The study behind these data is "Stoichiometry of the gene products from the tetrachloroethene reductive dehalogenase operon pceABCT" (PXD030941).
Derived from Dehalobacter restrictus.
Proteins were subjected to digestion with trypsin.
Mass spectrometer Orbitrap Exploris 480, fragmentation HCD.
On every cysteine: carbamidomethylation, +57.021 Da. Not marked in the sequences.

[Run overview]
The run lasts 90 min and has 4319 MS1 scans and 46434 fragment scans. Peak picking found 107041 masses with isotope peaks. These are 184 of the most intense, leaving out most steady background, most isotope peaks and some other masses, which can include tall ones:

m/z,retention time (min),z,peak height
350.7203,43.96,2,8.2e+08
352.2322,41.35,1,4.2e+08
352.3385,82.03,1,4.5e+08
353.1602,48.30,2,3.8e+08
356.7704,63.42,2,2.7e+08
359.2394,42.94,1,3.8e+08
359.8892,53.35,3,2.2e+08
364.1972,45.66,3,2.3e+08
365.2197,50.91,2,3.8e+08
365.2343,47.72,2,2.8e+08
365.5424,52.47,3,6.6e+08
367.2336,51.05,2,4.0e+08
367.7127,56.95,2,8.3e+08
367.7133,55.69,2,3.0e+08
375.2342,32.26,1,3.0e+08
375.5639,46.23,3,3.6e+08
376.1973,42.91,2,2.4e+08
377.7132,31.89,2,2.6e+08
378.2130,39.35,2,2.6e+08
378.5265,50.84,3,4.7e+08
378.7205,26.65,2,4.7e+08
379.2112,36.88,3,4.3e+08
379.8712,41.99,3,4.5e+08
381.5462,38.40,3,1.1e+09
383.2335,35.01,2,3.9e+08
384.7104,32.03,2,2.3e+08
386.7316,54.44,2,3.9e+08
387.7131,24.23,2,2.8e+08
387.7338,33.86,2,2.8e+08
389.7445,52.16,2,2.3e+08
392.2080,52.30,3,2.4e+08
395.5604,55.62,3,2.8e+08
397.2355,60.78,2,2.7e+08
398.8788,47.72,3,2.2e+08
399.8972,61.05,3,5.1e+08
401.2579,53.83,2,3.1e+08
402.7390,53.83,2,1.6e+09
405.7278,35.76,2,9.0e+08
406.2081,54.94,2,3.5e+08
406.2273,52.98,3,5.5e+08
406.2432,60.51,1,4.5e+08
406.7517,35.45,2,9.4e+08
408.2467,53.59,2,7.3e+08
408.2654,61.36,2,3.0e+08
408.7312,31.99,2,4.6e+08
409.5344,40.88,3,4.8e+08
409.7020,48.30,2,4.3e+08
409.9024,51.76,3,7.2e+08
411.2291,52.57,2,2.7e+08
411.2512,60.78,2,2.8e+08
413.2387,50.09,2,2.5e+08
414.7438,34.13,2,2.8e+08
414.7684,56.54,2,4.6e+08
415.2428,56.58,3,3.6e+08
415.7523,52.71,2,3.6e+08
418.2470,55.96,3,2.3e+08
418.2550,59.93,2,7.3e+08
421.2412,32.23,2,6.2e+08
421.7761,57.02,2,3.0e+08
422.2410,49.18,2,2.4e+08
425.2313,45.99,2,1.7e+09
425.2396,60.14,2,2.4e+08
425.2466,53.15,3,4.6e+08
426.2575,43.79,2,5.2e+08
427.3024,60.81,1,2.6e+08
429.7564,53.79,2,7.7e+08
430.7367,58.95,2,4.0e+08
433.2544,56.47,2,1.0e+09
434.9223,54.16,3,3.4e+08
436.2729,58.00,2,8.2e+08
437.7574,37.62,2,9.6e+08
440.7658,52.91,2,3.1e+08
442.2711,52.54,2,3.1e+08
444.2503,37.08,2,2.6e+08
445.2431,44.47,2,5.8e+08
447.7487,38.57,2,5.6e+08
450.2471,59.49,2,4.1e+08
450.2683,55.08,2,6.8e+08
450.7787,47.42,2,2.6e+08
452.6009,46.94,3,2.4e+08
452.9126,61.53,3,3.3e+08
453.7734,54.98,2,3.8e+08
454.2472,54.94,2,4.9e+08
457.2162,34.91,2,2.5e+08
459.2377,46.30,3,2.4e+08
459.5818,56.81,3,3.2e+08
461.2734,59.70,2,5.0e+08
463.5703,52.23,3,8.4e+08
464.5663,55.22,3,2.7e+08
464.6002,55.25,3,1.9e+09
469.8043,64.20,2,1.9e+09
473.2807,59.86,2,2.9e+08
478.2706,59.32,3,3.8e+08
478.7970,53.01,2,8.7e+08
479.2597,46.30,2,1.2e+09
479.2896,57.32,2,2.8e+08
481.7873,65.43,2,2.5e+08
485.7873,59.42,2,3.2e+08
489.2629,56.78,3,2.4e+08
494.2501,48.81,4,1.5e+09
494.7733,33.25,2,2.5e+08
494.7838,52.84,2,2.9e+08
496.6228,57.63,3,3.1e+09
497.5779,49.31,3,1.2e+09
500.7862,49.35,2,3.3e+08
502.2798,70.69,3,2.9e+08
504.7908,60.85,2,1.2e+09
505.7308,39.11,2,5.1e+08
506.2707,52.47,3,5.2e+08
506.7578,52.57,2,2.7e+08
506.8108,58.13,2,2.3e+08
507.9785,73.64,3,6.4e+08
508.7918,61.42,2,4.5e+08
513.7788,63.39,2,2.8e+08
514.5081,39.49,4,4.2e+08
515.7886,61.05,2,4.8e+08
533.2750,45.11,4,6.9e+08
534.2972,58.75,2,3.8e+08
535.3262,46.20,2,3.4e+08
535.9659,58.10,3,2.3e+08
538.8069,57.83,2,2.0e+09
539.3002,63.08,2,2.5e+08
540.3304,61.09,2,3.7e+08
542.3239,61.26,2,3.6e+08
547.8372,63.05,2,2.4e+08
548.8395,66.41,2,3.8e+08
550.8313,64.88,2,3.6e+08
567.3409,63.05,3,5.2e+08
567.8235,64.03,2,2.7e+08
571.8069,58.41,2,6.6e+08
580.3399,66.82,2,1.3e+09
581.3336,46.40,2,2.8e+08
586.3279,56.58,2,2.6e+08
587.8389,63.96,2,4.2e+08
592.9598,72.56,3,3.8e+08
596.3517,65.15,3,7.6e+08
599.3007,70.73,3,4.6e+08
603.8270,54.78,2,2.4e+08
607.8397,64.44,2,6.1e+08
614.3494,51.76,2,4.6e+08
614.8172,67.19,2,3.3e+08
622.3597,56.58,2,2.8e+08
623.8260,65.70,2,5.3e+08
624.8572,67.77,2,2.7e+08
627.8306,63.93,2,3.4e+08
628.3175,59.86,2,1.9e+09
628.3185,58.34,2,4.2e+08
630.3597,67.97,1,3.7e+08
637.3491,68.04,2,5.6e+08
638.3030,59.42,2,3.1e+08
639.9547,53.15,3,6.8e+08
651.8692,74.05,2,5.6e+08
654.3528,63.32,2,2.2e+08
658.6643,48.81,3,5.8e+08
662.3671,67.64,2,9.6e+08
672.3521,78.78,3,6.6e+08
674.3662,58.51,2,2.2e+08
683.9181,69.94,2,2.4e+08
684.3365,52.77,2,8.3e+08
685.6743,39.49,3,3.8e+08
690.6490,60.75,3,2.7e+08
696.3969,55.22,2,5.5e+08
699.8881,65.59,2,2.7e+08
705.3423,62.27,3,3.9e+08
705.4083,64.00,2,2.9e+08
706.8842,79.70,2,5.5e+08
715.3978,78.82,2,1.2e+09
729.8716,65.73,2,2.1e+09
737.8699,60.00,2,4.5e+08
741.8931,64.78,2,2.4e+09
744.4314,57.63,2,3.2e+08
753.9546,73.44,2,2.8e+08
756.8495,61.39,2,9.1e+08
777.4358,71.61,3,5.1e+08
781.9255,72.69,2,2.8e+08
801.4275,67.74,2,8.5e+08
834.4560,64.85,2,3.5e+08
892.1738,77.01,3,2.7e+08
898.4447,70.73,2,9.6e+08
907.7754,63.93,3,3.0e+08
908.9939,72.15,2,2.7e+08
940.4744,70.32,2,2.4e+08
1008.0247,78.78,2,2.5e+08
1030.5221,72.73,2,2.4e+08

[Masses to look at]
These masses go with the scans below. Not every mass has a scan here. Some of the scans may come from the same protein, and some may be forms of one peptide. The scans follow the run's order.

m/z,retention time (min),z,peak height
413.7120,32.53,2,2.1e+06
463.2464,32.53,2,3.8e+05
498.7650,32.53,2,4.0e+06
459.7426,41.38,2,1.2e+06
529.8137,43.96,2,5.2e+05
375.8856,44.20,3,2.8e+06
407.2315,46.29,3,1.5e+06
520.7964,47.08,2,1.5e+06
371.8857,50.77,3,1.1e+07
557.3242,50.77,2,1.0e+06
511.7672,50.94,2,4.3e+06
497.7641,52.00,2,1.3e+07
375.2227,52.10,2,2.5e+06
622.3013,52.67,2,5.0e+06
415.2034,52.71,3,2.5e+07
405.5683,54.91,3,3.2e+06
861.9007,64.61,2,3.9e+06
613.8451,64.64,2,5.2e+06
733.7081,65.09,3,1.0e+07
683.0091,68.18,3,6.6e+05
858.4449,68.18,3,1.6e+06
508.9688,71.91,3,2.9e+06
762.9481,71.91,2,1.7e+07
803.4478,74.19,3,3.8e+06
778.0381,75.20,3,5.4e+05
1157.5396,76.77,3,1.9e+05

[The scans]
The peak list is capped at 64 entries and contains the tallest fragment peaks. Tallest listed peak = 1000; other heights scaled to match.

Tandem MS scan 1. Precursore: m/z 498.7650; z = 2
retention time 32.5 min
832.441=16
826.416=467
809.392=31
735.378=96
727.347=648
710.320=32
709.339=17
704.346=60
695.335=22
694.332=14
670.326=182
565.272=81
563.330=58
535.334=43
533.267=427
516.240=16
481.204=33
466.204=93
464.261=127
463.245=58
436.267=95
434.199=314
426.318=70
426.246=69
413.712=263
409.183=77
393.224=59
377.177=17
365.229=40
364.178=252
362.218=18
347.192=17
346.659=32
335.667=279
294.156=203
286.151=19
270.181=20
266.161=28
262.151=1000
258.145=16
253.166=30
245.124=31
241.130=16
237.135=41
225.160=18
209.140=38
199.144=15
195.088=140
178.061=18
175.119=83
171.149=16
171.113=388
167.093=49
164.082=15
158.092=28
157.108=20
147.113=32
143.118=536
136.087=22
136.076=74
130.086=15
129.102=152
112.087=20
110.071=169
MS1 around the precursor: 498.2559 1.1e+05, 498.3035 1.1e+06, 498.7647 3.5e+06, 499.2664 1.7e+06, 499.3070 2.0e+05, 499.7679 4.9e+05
Sequences that fit: {"AVVGHVGDSR": "confident, 99%"}
Matched peaks: imm. H at 110.071, imm. R-NH3 at 112.087, a(2) at 143.118, y(1)-H2O at 157.108, y(1)-NH3 at 158.092, int. GH-CO at 167.093, b(2) at 171.113, int. VV-CO at 171.149, y(1) at 175.119, int. GH at 195.088, int. VV at 199.144, int. HV-CO at 209.140, int. HV at 237.135, y(2)-NH3 at 245.124, y(2) at 262.151, b(3) at 270.181, int. VGH at 294.156, y(6)++ at 335.667, y(7)++ at 364.178, y(3) at 377.177, int. VVGH at 393.224, int. HVGD at 409.183, y(8)++ at 413.712, y(4) at 434.199, a(5) at 436.267, y(9)++ at 463.245, b(5) at 464.261, y(5)-NH3 at 516.240, y(5) at 533.267, a(6) at 535.334, b(6) at 563.330, y(6) at 670.326, y(7)-H2O at 709.339, y(7)-NH3 at 710.320, y(7) at 727.347, b(8) at 735.378, y(8)-NH3 at 809.392, y(8) at 826.416

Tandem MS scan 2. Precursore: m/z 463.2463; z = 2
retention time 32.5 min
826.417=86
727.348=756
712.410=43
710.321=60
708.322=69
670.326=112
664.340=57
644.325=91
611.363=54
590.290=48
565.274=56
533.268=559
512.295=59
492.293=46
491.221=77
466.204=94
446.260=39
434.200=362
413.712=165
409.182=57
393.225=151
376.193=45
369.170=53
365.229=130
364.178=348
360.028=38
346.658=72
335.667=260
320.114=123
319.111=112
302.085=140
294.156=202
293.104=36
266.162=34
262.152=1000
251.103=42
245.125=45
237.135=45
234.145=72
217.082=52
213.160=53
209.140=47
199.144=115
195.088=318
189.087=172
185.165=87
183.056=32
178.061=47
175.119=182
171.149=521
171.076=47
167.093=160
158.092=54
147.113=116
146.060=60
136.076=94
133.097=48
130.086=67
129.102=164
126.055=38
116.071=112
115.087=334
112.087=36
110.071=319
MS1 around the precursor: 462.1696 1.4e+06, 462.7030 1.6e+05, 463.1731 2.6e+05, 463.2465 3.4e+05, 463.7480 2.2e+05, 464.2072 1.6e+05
Compared with scan 1, the neutral mass is about 71.04 Da lighter. The two peak together, so the shorter may have broken off the longer in the ion source. Shared peaks include scan 1's y(4), y(5), y(6), y(6)++, y(7), y(7)++, y(8) and y(8)++. Moved by the same mass: scan 1's b(3) to 199.144 (b(2) here), b(5) to 393.225 (b(4) here), b(6) to 492.293 (b(5) here), b(8) to 664.340 (b(7) here).
Sequences that fit: {"VVGHVGDSR": "confident, 99%"}
Matched peaks: imm. H at 110.071, imm. R-NH3 at 112.087, y(1)-NH3 at 158.092, int. GH-CO at 167.093, a(2) at 171.149, y(1) at 175.119, int. GH at 195.088, b(2) at 199.144, int. HV-CO at 209.140, int. HV at 237.135, y(2)-NH3 at 245.125, y(2) at 262.152, int. VGH at 294.156, y(6)++ at 335.667, y(7)++ at 364.178, a(4) at 365.229, b(8)++ at 376.193, b(4) at 393.225, int. HVGD at 409.182, y(8)++ at 413.712, y(4) at 434.200, b(5) at 492.293, y(5) at 533.268, b(7) at 664.340, y(6) at 670.326, y(7)-NH3 at 710.321, y(7) at 727.348, y(8) at 826.417

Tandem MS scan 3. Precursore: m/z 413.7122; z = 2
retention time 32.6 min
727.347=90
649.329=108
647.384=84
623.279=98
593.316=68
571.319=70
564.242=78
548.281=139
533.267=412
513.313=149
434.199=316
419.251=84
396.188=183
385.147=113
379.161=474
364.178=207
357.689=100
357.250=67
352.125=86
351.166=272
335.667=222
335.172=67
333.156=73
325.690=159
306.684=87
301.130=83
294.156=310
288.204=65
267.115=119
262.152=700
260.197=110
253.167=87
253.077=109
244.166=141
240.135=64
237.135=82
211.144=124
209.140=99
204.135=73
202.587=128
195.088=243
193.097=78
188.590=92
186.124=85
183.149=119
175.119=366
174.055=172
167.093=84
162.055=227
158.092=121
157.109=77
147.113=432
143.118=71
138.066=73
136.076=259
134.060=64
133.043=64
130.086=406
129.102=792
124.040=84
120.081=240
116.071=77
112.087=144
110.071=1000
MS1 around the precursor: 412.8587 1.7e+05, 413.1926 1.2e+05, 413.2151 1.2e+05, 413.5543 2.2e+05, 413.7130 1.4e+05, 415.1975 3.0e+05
Relative to scan 2, this peptide measures about 99.07 Da lighter. The two peak together, so the shorter may have broken off the longer in the ion source. Shared peaks include that scan's y(1), y(2), y(4), y(5), y(6)++, y(7) and y(7)++. Moved by the same mass: that scan's b(4) to 294.156 (b(3) here).
Sequences that fit: {"VGHVGDSR": "confident, 99%"}
Matched peaks: imm. H at 110.071, imm. R-NH3 at 112.087, a(2) at 129.102, y(1)-H2O at 157.109, y(1)-NH3 at 158.092, y(1) at 175.119, y(2) at 262.152, b(3) at 294.156, y(6)++ at 335.667, y(7)++ at 364.178, y(4) at 434.199, y(5) at 533.267, y(7) at 727.347

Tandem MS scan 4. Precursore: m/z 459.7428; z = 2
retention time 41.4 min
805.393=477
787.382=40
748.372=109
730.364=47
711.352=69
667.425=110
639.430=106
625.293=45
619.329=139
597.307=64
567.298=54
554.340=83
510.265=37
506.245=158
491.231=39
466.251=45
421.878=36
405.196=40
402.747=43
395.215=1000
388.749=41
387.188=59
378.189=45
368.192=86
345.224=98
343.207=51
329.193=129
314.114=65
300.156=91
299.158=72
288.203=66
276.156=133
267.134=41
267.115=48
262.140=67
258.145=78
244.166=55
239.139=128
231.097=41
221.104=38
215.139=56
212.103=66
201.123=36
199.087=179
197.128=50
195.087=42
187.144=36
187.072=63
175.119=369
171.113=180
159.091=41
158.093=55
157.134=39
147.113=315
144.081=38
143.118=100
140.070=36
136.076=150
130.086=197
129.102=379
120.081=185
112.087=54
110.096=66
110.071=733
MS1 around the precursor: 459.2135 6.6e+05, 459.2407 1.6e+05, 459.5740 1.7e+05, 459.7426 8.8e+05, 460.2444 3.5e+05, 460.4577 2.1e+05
Sequences that fit: {"LGELTEEK": "confident, 99%"}
Matched peaks: y(1)-H2O at 129.102, y(1)-NH3 at 130.086, a(2) at 143.118, y(1) at 147.113, b(2) at 171.113, y(2)-H2O at 258.145, y(2) at 276.156, b(3) at 300.156, y(3)-H2O at 387.188, y(3) at 405.196, y(4) at 506.245, y(5) at 619.329, y(6)-H2O at 730.364, y(6) at 748.372, y(7)-H2O at 787.382, y(7) at 805.393

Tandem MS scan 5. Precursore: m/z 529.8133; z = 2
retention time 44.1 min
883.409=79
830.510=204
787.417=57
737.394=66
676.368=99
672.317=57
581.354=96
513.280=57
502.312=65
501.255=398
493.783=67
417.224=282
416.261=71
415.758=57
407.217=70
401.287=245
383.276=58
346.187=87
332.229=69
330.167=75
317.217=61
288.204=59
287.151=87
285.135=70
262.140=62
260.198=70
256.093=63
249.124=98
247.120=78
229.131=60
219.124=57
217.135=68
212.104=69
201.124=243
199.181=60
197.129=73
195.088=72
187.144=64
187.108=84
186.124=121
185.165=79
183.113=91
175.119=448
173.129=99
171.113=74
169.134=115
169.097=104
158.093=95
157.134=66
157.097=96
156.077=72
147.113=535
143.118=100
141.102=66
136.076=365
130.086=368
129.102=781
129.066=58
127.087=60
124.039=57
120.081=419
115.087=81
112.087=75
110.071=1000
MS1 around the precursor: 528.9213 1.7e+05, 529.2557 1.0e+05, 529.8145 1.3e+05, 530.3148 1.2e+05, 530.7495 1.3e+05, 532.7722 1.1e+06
Sequences that fit: none found

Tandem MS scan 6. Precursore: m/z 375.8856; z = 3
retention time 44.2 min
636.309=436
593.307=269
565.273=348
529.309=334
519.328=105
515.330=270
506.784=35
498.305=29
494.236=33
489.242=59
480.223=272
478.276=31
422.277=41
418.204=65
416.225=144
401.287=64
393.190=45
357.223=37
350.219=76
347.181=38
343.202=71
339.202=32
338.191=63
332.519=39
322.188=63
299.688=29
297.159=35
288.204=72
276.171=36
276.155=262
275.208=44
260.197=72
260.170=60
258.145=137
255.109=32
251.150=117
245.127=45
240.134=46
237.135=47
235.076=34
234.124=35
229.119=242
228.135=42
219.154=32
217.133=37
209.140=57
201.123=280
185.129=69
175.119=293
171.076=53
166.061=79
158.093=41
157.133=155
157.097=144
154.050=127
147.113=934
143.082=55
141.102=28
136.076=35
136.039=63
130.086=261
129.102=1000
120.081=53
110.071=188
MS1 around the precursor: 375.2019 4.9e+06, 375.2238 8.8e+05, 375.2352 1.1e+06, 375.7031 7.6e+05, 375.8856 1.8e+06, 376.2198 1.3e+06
Sequences that fit: not identified

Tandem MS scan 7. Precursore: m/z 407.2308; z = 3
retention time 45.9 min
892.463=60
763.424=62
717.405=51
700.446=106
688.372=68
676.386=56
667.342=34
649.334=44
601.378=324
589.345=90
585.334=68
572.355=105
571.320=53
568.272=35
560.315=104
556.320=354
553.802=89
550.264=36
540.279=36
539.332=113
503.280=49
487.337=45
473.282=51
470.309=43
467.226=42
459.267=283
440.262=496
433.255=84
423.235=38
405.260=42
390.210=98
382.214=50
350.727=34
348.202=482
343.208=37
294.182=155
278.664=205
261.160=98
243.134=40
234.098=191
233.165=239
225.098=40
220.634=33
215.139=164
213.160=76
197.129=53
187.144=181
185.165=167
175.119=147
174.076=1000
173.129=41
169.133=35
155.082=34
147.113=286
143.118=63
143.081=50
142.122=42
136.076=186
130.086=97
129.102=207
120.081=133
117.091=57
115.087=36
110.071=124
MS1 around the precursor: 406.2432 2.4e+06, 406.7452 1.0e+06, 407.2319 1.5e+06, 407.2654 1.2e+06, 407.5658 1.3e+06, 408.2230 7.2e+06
Sequences that fit: {"ITLESHVPPAR": "confident, 99%"}
Matched peaks: imm. H at 110.071, y(1) at 175.119, a(2) at 187.144, b(2)-H2O at 197.129, b(2) at 215.139, y(4)++ at 220.634, int. VPP at 294.182, y(3) at 343.208, y(7)++ at 382.214, y(4)-NH3 at 423.235, y(4) at 440.262, int. LESH at 467.226, y(9)++ at 503.280, y(5) at 539.332, y(10)++ at 553.802, y(6) at 676.386, y(7) at 763.424, y(8) at 892.463
Probable co-eluting peptide: RYIVGAGINTR, charge 3, m/z 407.24; its peaks: y(3) at 390.210, b(3) at 433.255, y(5) at 560.315, b(5) at 589.345, y(7) at 688.372, b(7) at 717.405

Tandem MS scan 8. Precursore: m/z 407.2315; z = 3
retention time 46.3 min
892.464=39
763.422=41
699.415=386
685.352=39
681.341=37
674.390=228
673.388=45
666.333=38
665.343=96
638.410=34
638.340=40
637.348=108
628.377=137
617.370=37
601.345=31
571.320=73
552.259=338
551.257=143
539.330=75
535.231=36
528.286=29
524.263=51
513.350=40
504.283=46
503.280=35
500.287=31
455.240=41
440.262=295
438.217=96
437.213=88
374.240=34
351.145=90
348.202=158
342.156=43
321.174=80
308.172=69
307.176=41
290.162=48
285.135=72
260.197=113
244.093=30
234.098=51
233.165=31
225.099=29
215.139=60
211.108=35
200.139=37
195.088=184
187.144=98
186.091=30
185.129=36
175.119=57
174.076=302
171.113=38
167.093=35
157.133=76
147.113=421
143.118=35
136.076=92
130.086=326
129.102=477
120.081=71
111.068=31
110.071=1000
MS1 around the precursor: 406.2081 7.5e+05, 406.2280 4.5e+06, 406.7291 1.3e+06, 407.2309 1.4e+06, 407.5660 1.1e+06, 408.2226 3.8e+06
The same precursor as scan 7 and at about the same time. Shared peaks include that scan's b(2), y(1), y(4), y(5), y(7), y(8) and y(9)++.
Sequences that fit: {"ITLESHVPPAR": "confident, 99%"}
Matched peaks: imm. H at 110.071, y(1) at 175.119, a(2) at 187.144, b(2) at 215.139, y(4) at 440.262, y(9)++ at 503.280, y(5) at 539.330, y(7) at 763.422, y(8) at 892.464

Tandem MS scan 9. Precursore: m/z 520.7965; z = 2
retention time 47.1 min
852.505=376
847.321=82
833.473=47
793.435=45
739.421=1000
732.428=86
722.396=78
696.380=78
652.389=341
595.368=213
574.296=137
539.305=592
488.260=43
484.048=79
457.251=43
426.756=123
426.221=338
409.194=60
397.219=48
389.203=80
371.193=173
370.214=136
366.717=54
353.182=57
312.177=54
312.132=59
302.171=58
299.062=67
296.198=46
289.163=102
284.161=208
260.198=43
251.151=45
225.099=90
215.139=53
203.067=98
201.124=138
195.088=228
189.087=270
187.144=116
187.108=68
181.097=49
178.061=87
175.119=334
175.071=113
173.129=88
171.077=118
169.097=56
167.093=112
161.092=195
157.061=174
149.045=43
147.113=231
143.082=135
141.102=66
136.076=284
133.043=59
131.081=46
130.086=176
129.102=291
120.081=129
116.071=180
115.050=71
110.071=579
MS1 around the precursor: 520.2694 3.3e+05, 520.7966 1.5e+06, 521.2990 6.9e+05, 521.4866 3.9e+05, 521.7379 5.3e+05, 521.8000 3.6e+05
Sequences that fit: {"STLSILHNR": "confident, 99%"}
Matched peaks: imm. H at 110.071, a(2) at 161.092, b(2)-H2O at 171.077, int. LS-CO at 173.129, y(1) at 175.119, int. TL-CO at 187.144, b(2) at 189.087, int. LS at 201.124, int. TL at 215.139, int. LH at 251.151, b(3)-H2O at 284.161, y(2) at 289.163, b(3) at 302.171, y(6)++ at 370.214, b(4)-H2O at 371.193, b(4) at 389.203, y(3)-NH3 at 409.194, y(3) at 426.221, y(7)++ at 426.756, y(4) at 539.305, y(5) at 652.389, y(6)-NH3 at 722.396, y(6) at 739.421, y(7) at 852.505

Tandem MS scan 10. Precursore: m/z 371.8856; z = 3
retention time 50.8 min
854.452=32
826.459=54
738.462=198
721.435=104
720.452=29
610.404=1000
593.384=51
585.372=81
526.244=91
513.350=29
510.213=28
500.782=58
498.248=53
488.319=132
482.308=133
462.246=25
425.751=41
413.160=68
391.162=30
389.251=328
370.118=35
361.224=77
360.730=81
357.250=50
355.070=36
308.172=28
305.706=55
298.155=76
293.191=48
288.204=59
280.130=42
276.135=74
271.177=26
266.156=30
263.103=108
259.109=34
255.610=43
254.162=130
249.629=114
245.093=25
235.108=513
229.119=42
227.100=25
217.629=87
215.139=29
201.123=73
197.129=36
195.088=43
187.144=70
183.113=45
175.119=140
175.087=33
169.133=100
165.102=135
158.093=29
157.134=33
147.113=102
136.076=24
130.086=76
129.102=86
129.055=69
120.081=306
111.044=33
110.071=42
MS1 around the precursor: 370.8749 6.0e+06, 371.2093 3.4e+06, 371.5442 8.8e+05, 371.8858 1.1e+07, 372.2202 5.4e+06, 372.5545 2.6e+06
Sequences that fit: {"IDFQPRPLK": "confident, 99%"}
Matched peaks: imm. F at 120.081, y(1)-H2O at 129.102, y(1)-NH3 at 130.086, y(1) at 147.113, a(2) at 201.123, b(2) at 229.119, y(5)++ at 305.706, y(3) at 357.250, y(6)-NH3++ at 361.224, int. DFQ at 391.162, y(8)++ at 500.782, y(4) at 513.350, y(5) at 610.404, y(6)-NH3 at 721.435, y(6) at 738.462, a(7) at 826.459, b(7) at 854.452
Probable co-eluting peptide: AM(ox)HGLPVTIR, charge 3, m/z 370.87; its peaks: y(1) at 175.119, y(2) at 288.204, y(3) at 389.251, b(4) at 413.160, y(4) at 488.319, b(5) at 526.244, y(5) at 585.372

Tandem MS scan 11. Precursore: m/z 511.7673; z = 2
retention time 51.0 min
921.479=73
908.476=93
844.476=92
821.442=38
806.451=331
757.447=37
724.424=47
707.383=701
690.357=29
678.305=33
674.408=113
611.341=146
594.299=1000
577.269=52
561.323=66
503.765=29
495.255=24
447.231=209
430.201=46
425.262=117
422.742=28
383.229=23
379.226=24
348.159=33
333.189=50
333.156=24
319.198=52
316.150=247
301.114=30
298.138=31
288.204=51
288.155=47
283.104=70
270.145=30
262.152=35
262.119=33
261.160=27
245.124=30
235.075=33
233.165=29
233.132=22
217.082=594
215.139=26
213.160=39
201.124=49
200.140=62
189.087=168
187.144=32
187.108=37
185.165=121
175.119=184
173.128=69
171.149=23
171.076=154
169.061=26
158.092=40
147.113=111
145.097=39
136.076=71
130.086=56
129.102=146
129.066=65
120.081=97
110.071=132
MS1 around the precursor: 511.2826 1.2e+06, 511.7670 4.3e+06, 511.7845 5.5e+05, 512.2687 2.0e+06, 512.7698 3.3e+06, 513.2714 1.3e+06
Sequences that fit: {"TDVIFNASR": "confident, 99%"}
Matched peaks: imm. F at 120.081, y(1)-NH3 at 158.092, y(1) at 175.119, int. VI-CO at 185.165, a(2) at 189.087, int. VI at 213.160, b(2) at 217.082, int. IF-CO at 233.165, y(2)-NH3 at 245.124, int. IF at 261.160, int. FN at 262.119, y(2) at 262.152, a(3) at 288.155, b(3)-H2O at 298.138, b(3) at 316.150, int. FNA at 333.156, y(3) at 333.189, y(4)-NH3 at 430.201, y(4) at 447.231, y(5)-NH3 at 577.269, y(5) at 594.299, y(6) at 707.383, y(7) at 806.451, y(8) at 921.479
Probable co-eluting peptide: ISM(ox)LLETAK, charge 2, m/z 511.28; its peaks: y(1) at 147.113, b(2) at 201.124, y(3) at 319.198, b(3) at 348.159, y(5) at 561.323, y(6) at 674.408, y(7) at 821.442, y(8) at 908.476

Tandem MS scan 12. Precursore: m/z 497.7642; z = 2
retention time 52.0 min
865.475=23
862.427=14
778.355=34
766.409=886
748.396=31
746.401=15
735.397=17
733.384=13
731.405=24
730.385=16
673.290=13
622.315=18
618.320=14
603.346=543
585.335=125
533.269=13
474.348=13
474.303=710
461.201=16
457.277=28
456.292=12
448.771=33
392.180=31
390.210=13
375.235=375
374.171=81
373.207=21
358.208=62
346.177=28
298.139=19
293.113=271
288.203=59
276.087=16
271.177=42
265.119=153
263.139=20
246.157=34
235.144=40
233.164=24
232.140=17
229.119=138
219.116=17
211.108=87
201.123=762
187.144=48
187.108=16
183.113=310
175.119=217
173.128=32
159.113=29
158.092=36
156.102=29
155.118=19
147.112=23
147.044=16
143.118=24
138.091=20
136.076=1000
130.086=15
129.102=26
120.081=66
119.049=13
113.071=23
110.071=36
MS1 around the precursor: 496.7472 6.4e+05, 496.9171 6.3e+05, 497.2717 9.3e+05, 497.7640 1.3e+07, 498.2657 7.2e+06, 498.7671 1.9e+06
Sequences that fit: {"EVYEVSLR": "confident, 99%"}
Matched peaks: imm. Y at 136.076, y(1)-NH3 at 158.092, int. VS-CO at 159.113, y(1) at 175.119, int. VS at 187.108, a(2) at 201.123, b(2)-H2O at 211.108, b(2) at 229.119, int. VY-CO at 235.144, int. VY at 263.139, int. YE-CO at 265.119, y(2)-NH3 at 271.177, y(2) at 288.203, int. YE at 293.113, y(3)-NH3 at 358.208, b(3)-H2O at 374.171, y(3) at 375.235, b(3) at 392.180, y(4)-H2O at 456.292, y(4)-NH3 at 457.277, y(4) at 474.303, y(5)-H2O at 585.335, y(5) at 603.346, y(6)-H2O at 748.396, y(6) at 766.409, y(7) at 865.475

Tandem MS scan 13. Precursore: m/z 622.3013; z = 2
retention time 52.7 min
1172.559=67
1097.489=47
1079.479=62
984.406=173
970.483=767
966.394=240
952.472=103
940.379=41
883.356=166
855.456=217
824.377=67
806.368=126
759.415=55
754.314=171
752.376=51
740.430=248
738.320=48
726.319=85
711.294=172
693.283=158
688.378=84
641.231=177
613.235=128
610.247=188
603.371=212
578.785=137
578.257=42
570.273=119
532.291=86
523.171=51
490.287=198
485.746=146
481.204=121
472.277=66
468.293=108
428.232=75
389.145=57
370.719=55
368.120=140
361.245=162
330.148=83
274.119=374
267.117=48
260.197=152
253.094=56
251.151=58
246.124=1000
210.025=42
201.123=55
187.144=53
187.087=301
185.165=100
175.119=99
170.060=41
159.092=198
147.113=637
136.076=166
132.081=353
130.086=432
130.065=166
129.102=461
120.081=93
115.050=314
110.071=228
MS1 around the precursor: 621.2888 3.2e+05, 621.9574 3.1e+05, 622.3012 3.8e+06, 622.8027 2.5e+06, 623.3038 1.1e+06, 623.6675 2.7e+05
Sequences that fit: {"SWDDHLETLK": "confident, 99%"}
Matched peaks: imm. H at 110.071, y(1)-H2O at 129.102, y(1)-NH3 at 130.086, y(1) at 147.113, imm. W at 159.092, a(2) at 246.124, int. HL at 251.151, int. DH at 253.094, y(2) at 260.197, b(2) at 274.119, y(3) at 361.245, int. DDH at 368.120, y(6)++ at 370.719, b(3) at 389.145, y(7)++ at 428.232, y(4)-H2O at 472.277, int. DDHL at 481.204, y(8)++ at 485.746, y(4) at 490.287, y(9)-NH3++ at 570.273, y(9)++ at 578.785, y(5) at 603.371, a(5) at 613.235, b(5) at 641.231, a(6) at 726.319, y(6) at 740.430, b(6) at 754.314, y(7) at 855.456, b(7) at 883.356, y(8)-H2O at 952.472, b(8)-H2O at 966.394, y(8) at 970.483, b(8) at 984.406, b(9)-H2O at 1079.479, b(9) at 1097.489

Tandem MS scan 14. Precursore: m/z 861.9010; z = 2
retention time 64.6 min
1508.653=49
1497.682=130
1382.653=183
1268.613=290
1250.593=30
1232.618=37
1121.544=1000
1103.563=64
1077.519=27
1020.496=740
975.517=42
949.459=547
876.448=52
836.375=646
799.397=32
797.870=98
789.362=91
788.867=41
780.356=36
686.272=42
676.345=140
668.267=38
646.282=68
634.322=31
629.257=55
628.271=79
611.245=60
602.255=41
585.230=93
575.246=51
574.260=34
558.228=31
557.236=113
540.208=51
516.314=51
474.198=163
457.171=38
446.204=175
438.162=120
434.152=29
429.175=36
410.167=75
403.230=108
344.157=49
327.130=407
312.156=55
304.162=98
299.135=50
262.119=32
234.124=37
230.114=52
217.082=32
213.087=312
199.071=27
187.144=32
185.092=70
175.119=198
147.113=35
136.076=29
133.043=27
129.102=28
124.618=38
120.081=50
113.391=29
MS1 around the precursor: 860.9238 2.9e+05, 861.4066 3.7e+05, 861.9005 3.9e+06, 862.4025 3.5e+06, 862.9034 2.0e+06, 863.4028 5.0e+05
Sequences that fit: {"GAPDNFTAICCIVER": "confident, 99%"}
Matched peaks: imm. F at 120.081, imm. C(cam) at 133.043, y(1) at 175.119, int. PD-CO at 185.092, int. PD at 213.087, int. NF-CO at 234.124, int. NF at 262.119, y(2) at 304.162, int. PDN at 327.130, y(3) at 403.230, int. ICC at 434.152, b(5)-NH3 at 438.162, int. TAIC at 446.204, int. PDNF at 474.198, y(4) at 516.314, a(6) at 574.260, int. PDNFT at 575.246, b(6)-NH3 at 585.230, b(6) at 602.255, int. PDNFTA at 646.282, y(5) at 676.345, b(7)-NH3 at 686.272, y(13)-H2O++ at 788.867, y(13)-NH3++ at 789.362, y(13)++ at 797.870, y(6) at 836.375, y(7) at 949.459, y(8) at 1020.496, y(9) at 1121.544, y(10)-H2O at 1250.593, y(10) at 1268.613, y(11) at 1382.653, y(12) at 1497.682

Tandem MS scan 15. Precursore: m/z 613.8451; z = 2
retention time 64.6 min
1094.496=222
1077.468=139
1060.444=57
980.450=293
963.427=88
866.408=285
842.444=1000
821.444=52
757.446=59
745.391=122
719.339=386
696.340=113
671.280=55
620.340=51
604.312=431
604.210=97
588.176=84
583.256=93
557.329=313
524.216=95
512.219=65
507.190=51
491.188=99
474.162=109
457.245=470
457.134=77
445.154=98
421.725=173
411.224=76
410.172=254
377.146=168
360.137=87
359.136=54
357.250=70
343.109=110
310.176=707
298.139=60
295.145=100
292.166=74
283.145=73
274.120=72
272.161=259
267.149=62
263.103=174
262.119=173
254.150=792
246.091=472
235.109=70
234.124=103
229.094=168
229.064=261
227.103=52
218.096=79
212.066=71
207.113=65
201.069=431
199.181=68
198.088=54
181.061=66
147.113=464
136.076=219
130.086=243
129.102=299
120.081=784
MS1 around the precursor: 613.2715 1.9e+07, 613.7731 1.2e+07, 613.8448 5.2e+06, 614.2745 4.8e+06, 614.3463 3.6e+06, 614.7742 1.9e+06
Sequences that fit: {"ASLIPGMPEALK": "probable, 90%"}
Matched peaks: y(1)-H2O at 129.102, y(1)-NH3 at 130.086, y(1) at 147.113, b(3)-H2O at 254.150, b(3) at 272.161, int. PEA at 298.139, int. PEAL at 411.224, y(8)++ at 421.725, int. PGMPE at 512.219, y(5) at 557.329, int. PGMPEA at 583.256, y(7) at 745.391, y(8) at 842.444
Probable co-eluting peptide: MNNFDFFYK, charge 2, m/z 613.27; its peaks: b(2) at 246.091, y(2) at 310.176, y(3) at 457.245, y(4) at 604.312, y(5) at 719.339, y(6) at 866.408, y(7) at 980.450, y(8) at 1094.496

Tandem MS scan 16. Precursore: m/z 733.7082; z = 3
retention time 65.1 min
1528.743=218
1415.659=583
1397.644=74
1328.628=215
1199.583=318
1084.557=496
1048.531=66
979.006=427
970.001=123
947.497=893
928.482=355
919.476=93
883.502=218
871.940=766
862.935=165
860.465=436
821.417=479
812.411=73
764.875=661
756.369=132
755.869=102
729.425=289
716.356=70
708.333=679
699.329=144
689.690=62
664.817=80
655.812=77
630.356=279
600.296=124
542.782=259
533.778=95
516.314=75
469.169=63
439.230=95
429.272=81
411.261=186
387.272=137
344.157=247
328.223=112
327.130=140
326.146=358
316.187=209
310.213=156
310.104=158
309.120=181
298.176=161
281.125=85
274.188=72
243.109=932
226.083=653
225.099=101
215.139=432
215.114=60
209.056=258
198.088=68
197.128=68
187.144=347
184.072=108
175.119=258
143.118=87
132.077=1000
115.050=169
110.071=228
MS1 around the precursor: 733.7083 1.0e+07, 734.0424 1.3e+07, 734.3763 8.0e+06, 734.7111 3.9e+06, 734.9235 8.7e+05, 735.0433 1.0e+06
Sequences that fit: {"NQTLTLLSEDHSMVNELVR": "confident, 99%"}
Matched peaks: imm. H at 110.071, y(1) at 175.119, int. TL-CO at 187.144, int. TL-H2O at 197.128, a(2) at 215.114, int. TL at 215.139, b(2)-H2O at 225.099, b(2)-NH3 at 226.083, b(2) at 243.109, y(2) at 274.188, int. TLT-H2O at 298.176, int. LTL-H2O at 310.213, int. TLT at 316.187, b(3)-H2O at 326.146, b(3)-NH3 at 327.130, int. LTL at 328.223, b(3) at 344.157, y(3) at 387.272, int. TLTL at 429.272, b(4)-H2O at 439.230, int. SEDH at 469.169, y(4) at 516.314, y(9)-H2O++ at 533.778, y(9)++ at 542.782, y(10)++ at 600.296, y(5) at 630.356, y(11)-H2O++ at 655.812, y(11)++ at 664.817, y(12)-H2O++ at 699.329, y(12)++ at 708.333, y(6) at 729.425, y(13)-H2O++ at 755.869, y(13)-H2O++ isotope at 756.369, y(13)++ at 764.875, y(14)-H2O++ at 812.411, y(14)++ at 821.417, y(7) at 860.465, y(15)-H2O++ at 862.935, y(15)++ at 871.940, y(16)-H2O++ at 919.476, y(16)++ at 928.482, y(8) at 947.497, y(17)-H2O++ at 970.001, y(17)++ at 979.006, y(9) at 1084.557, y(10) at 1199.583, y(11) at 1328.628, y(12)-H2O at 1397.644, y(12) at 1415.659, y(13) at 1528.743

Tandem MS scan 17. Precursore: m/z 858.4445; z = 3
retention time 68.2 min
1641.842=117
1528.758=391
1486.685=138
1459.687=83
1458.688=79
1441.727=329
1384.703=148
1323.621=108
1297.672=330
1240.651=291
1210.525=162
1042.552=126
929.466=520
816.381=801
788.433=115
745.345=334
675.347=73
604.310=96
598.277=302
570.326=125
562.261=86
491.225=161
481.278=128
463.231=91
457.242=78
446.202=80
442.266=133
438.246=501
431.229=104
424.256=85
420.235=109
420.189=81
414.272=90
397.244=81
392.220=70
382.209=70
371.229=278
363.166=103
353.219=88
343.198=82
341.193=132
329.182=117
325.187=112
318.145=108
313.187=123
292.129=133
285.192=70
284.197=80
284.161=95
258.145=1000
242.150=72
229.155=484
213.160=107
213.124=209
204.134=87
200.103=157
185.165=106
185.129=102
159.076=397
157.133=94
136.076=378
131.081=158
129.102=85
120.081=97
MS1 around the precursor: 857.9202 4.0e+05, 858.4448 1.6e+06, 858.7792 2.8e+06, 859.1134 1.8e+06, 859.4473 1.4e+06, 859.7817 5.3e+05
Sequences that fit: {"SAVLAGAYGAALSGSGPTLIAFCPHGK": "confident, 99%"}
Matched peaks: imm. F at 120.081, y(1)-H2O at 129.102, a(2) at 131.081, imm. Y at 136.076, int. LA-CO at 157.133, b(2) at 159.076, int. LA at 185.129, int. VL-CO at 185.165, int. AGA at 200.103, y(2) at 204.134, int. VL at 213.160, int. LAG at 242.150, b(3) at 258.145, int. AVL at 284.197, int. GAY at 292.129, int. LAGA at 313.187, int. ALSG at 329.182, y(3) at 341.193, int. AALS at 343.198, b(4)-H2O at 353.219, int. AGAY at 363.166, b(4) at 371.229, a(5) at 414.272, y(4)-H2O at 420.235, b(5)-H2O at 424.256, y(4) at 438.246, b(5) at 442.266, b(6)-H2O at 481.278, b(7) at 570.326, y(5) at 598.277, y(6) at 745.345, y(7) at 816.381, y(8) at 929.466, y(9) at 1042.552, y(11) at 1240.651, y(12) at 1297.672, y(13) at 1384.703, y(14) at 1441.727, y(15) at 1528.758, y(16) at 1641.842

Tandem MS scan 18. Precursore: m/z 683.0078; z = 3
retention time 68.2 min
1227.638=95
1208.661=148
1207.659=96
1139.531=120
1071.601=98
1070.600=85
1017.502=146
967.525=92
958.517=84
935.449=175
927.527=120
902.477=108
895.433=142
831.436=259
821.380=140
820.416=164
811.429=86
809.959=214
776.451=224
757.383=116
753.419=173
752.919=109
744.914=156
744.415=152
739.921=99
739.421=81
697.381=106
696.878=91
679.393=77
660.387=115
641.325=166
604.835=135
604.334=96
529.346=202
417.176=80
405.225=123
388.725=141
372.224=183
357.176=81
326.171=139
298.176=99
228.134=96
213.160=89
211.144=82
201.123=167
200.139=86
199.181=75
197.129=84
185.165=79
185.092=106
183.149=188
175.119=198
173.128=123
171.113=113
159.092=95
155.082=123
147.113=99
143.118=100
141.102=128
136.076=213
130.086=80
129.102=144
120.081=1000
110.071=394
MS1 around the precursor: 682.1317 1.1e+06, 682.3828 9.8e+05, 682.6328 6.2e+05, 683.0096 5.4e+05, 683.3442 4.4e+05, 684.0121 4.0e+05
Sequences that fit: {"VPATSANLGPGFDCMGLALR": "probable, 90%"}
Matched peaks: imm. F at 120.081, y(1) at 175.119, b(2) at 197.129, int. PATS at 357.176, int. PGFD at 417.176, y(5) at 529.346, b(7) at 641.325, y(6) at 660.387, b(9) at 811.429, y(7) at 820.416, y(8) at 935.449, y(10) at 1139.531
Probable co-eluting peptide: RAEYPILNIHPSLLPSFPGLHPQK, charge 4, m/z 681.88; its peaks: y(1) at 147.113, y(3) at 372.224, y(6) at 679.393, b(9) at 1070.600, b(10) at 1207.659

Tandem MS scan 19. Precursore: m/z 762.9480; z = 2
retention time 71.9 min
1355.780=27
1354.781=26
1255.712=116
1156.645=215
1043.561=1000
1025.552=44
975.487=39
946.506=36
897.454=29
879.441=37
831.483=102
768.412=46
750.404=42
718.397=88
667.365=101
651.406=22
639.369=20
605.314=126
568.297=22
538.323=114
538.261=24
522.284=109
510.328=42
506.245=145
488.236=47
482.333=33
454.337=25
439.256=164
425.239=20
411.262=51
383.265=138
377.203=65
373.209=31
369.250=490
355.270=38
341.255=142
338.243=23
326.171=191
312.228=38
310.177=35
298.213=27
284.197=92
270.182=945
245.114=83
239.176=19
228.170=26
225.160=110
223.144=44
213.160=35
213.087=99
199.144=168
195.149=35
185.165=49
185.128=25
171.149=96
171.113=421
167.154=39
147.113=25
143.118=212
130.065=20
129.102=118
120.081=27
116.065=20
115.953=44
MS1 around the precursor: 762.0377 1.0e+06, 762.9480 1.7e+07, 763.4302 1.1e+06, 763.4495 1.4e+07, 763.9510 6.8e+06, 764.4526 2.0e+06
Sequences that fit: {"AVVVIPDILVETEK": "confident, 99%"}
Matched peaks: y(1)-H2O at 129.102, a(2) at 143.118, y(1) at 147.113, b(2) at 171.113, int. VV-CO at 171.149, int. VI-CO at 185.165, int. VV at 199.144, int. PD at 213.087, int. VI at 213.160, b(3) at 270.182, int. VVV at 298.213, int. VVI at 312.228, int. IPD at 326.171, a(4) at 341.255, b(4) at 369.250, y(3) at 377.203, int. VIPD at 425.239, int. IPDI at 439.256, a(5) at 454.337, b(5) at 482.333, y(4)-H2O at 488.236, y(4) at 506.245, y(9)++ at 522.284, int. PDILV at 538.323, y(5) at 605.314, int. PDILVE at 667.365, y(6) at 718.397, y(7) at 831.483, y(8) at 946.506, y(9)-H2O at 1025.552, y(9) at 1043.561, y(10) at 1156.645, y(11) at 1255.712, y(12) at 1354.781, y(12) isotope at 1355.780

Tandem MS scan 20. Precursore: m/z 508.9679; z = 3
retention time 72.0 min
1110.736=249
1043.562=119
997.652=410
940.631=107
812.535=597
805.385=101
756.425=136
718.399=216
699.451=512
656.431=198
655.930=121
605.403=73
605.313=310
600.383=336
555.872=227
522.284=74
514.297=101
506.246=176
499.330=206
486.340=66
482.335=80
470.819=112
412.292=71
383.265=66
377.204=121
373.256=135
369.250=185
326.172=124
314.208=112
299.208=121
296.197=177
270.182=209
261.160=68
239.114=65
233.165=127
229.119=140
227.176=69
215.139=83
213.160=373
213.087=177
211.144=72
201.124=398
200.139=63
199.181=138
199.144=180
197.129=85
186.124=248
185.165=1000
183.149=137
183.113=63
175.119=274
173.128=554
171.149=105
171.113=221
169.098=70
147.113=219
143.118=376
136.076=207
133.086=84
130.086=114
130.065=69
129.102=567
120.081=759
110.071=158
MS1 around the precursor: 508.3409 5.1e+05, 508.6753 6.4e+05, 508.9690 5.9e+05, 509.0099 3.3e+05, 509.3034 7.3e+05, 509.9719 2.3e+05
The same neutral mass as scan 19, at another charge and at about the same time. Shared peaks include scan 19's b(5), y(1), y(3), y(4), y(5), y(6), y(9) and y(9)++.
Sequences that fit: {"AVVVIPDILVETEK": "confident, 99%"}
Matched peaks: y(1)-H2O at 129.102, y(1)-NH3 at 130.086, a(2) at 143.118, y(1) at 147.113, b(2) at 171.113, b(3) at 270.182, b(4) at 369.250, y(3) at 377.204, b(5) at 482.335, y(4) at 506.246, y(9)++ at 522.284, y(5) at 605.313, y(6) at 718.399, y(9) at 1043.562

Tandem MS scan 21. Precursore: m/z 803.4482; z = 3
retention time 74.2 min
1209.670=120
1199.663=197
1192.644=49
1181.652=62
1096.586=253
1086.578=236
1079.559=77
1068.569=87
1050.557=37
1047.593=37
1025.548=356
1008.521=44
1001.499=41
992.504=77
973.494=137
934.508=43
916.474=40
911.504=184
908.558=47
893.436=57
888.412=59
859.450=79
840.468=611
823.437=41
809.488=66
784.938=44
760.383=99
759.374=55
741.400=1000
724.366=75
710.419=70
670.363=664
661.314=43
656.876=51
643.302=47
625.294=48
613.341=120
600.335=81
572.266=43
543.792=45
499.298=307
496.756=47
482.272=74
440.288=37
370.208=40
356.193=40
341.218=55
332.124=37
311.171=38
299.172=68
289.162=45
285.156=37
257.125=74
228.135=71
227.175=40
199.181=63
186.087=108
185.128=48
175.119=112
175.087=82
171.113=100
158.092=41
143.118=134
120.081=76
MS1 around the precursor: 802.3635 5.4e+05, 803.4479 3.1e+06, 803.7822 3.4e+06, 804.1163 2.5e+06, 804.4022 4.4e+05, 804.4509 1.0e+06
Sequences that fit: {"GLGSSSTAVVGGLIIANAVAGNPLNR": "confident, 99%"}
Matched peaks: a(2) at 143.118, y(1)-NH3 at 158.092, b(2) at 171.113, y(1) at 175.119, int. IA at 185.128, int. AN at 186.087, int. LI-CO at 199.181, int. LI at 227.175, b(3) at 228.135, int. ANA at 257.125, int. NAV at 285.156, y(2) at 289.162, int. IAN at 299.172, int. GGLI at 341.218, int. ANAV at 356.193, int. IANA at 370.208, y(4)-NH3 at 482.272, y(4) at 499.298, b(7)-H2O at 572.266, y(5) at 613.341, b(8)-H2O at 643.302, b(8) at 661.314, y(6) at 670.363, y(7) at 741.400, b(9) at 760.383, y(8)-NH3 at 823.437, y(8) at 840.468, b(10) at 859.450, y(9) at 911.504, b(11) at 916.474, b(12) at 973.494, y(10)-NH3 at 1008.521, y(10) at 1025.548, y(22)++ at 1047.593, b(13)-H2O at 1068.569, y(11)-NH3 at 1079.559, b(13) at 1086.578, y(11) at 1096.586, b(14)-H2O at 1181.652, y(12)-NH3 at 1192.644, b(14) at 1199.663, y(12) at 1209.670

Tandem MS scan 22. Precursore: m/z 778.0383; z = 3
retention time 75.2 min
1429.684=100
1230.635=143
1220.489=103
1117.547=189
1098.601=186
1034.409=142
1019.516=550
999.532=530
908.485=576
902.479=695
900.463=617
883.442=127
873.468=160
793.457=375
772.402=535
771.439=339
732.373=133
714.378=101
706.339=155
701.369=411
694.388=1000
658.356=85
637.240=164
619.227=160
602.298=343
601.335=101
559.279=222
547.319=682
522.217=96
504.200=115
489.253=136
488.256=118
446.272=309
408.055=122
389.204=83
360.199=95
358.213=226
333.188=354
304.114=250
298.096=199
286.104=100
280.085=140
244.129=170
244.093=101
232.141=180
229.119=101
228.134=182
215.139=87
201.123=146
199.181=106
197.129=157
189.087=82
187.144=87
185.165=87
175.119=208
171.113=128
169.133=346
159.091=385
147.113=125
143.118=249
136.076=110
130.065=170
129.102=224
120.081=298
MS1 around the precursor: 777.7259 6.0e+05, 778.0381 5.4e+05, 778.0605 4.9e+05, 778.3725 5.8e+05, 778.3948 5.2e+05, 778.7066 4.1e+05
Sequences that fit: {"STDIQDMQDWIVQAVNQANR": "confident, 99%"}
Matched peaks: imm. W at 159.091, y(1) at 175.119, b(2) at 189.087, b(3)-H2O at 286.104, b(3) at 304.114, y(3) at 360.199, y(4) at 488.256, y(5) at 602.298, y(6) at 701.369, y(7) at 772.402, y(8)-NH3 at 883.442, y(8) at 900.463, y(9) at 999.532, b(9) at 1034.409, b(10) at 1220.489

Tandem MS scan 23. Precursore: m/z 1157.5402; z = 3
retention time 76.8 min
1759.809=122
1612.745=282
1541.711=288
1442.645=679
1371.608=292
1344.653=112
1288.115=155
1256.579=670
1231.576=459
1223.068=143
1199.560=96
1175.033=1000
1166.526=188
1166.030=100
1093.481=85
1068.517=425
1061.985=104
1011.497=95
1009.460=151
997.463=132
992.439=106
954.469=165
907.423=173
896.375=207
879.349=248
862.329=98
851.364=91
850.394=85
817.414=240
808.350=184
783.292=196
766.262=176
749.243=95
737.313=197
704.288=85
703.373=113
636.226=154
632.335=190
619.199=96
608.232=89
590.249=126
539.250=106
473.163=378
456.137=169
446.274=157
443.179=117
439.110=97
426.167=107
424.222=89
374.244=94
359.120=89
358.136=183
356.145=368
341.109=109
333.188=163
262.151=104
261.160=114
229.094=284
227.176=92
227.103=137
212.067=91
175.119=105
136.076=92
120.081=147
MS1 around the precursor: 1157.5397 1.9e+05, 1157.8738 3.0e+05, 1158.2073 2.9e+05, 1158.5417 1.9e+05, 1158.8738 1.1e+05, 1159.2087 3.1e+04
Sequences that fit: {"NNEDYFLILPEESFFAVADGMGGHNAGEIASR": "confident, 99%"}
Matched peaks: imm. F at 120.081, imm. Y at 136.076, y(1) at 175.119, b(2)-NH3 at 212.067, int. PE at 227.103, int. LI at 227.176, b(2) at 229.094, int. FL at 261.160, y(2) at 262.151, y(3) at 333.188, b(3)-NH3 at 341.109, int. PEE at 356.145, b(3) at 358.136, int. NED at 359.120, int. FLI at 374.244, int. YFL at 424.222, int. DYF at 426.167, int. PEES at 443.179, y(4) at 446.274, b(4)-NH3 at 456.137, b(4) at 473.163, int. DYFL at 539.250, int. PEESF at 590.249, a(5) at 608.232, b(5)-NH3 at 619.199, y(6) at 632.335, b(5) at 636.226, y(7) at 703.373, int. PEESFF at 737.313, b(6)-NH3 at 766.262, b(6) at 783.292, y(8) at 817.414, b(7)-NH3 at 879.349, b(7) at 896.375, y(9) at 954.469, b(8)-NH3 at 992.439, y(20)++ at 997.463, b(8) at 1009.460, y(10) at 1011.497, y(21)++ at 1061.985, y(11) at 1068.517, y(23)-H2O++ at 1166.030, y(23)-NH3++ at 1166.526, y(23)++ at 1175.033, y(12) at 1199.560, y(24)-NH3++ at 1223.068, y(24)++ at 1231.576, y(13) at 1256.579, y(25)++ at 1288.115, y(26)++ at 1344.653, y(14) at 1371.608, y(15) at 1442.645, y(16) at 1541.711, y(17) at 1612.745, y(18) at 1759.809

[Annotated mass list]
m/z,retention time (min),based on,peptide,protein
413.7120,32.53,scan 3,VGHVGDSR,Stp1/IreP family PP2C-type Ser/Thr phosphatase (A0A857DI14)
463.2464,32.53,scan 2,VVGHVGDSR,Stp1/IreP family PP2C-type Ser/Thr phosphatase (A0A857DI14)
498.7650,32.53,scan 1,AVVGHVGDSR,Stp1/IreP family PP2C-type Ser/Thr phosphatase (A0A857DI14)
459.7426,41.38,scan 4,LGELTEEK,Stp1/IreP family PP2C-type Ser/Thr phosphatase (A0A857DI14)
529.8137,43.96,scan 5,not assigned,-
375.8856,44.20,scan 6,not assigned,-
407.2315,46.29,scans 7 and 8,ITLESHVPPAR,thrB
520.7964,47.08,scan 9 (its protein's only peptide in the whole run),STLSILHNR,recJ (rests on one peptide)
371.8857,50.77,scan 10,IDFQPRPLK,thrB
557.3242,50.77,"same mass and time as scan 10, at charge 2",IDFQPRPLK,thrB
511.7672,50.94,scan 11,TDVIFNASR,thrB
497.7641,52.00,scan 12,EVYEVSLR,Stp1/IreP family PP2C-type Ser/Thr phosphatase (A0A857DI14)
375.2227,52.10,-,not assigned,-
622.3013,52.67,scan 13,SWDDHLETLK,Stp1/IreP family PP2C-type Ser/Thr phosphatase (A0A857DI14)
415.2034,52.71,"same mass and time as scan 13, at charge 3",SWDDHLETLK,Stp1/IreP family PP2C-type Ser/Thr phosphatase (A0A857DI14)
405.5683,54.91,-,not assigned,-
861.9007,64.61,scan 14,GAPDNFTAICCIVER,Stp1/IreP family PP2C-type Ser/Thr phosphatase (A0A857DI14)
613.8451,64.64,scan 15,ASLIPGMPEALK,thrB
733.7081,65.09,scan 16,NQTLTLLSEDHSMVNELVR,Stp1/IreP family PP2C-type Ser/Thr phosphatase (A0A857DI14)
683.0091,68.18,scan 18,VPATSANLGPGFDCMGLALR,thrB
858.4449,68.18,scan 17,SAVLAGAYGAALSGSGPTLIAFCPHGK,thrB
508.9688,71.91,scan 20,AVVVIPDILVETEK,thrB
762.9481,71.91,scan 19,AVVVIPDILVETEK,thrB
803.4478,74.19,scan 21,GLGSSSTAVVGGLIIANAVAGNPLNR,thrB
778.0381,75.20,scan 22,STDIQDMQDWIVQAVNQANR,Stp1/IreP family PP2C-type Ser/Thr phosphatase (A0A857DI14)
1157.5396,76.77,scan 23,NNEDYFLILPEESFFAVADGMGGHNAGEIASR,Stp1/IreP family PP2C-type Ser/Thr phosphatase (A0A857DI14)

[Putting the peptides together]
- Scans 1, 2, 3, 4, 12, 13, 14, 16, 22 and 23: 10 peptides of Stp1/IreP family PP2C-type Ser/Thr phosphatase (GQ588_05450, A0A857DI14). These scans cover residues 15-46, 61-88, 109-118, 124-150, 210-219 and 226-240 of its 240 residues.
- Scans 7, 8, 10, 11, 15, 17, 18, 19, 20 and 21: 8 peptides of Homoserine kinase (thrB, A0A857DKY1). These scans cover residues 6-25, 69-114, 162-175, 187-195 and 225-263 of its 299 residues.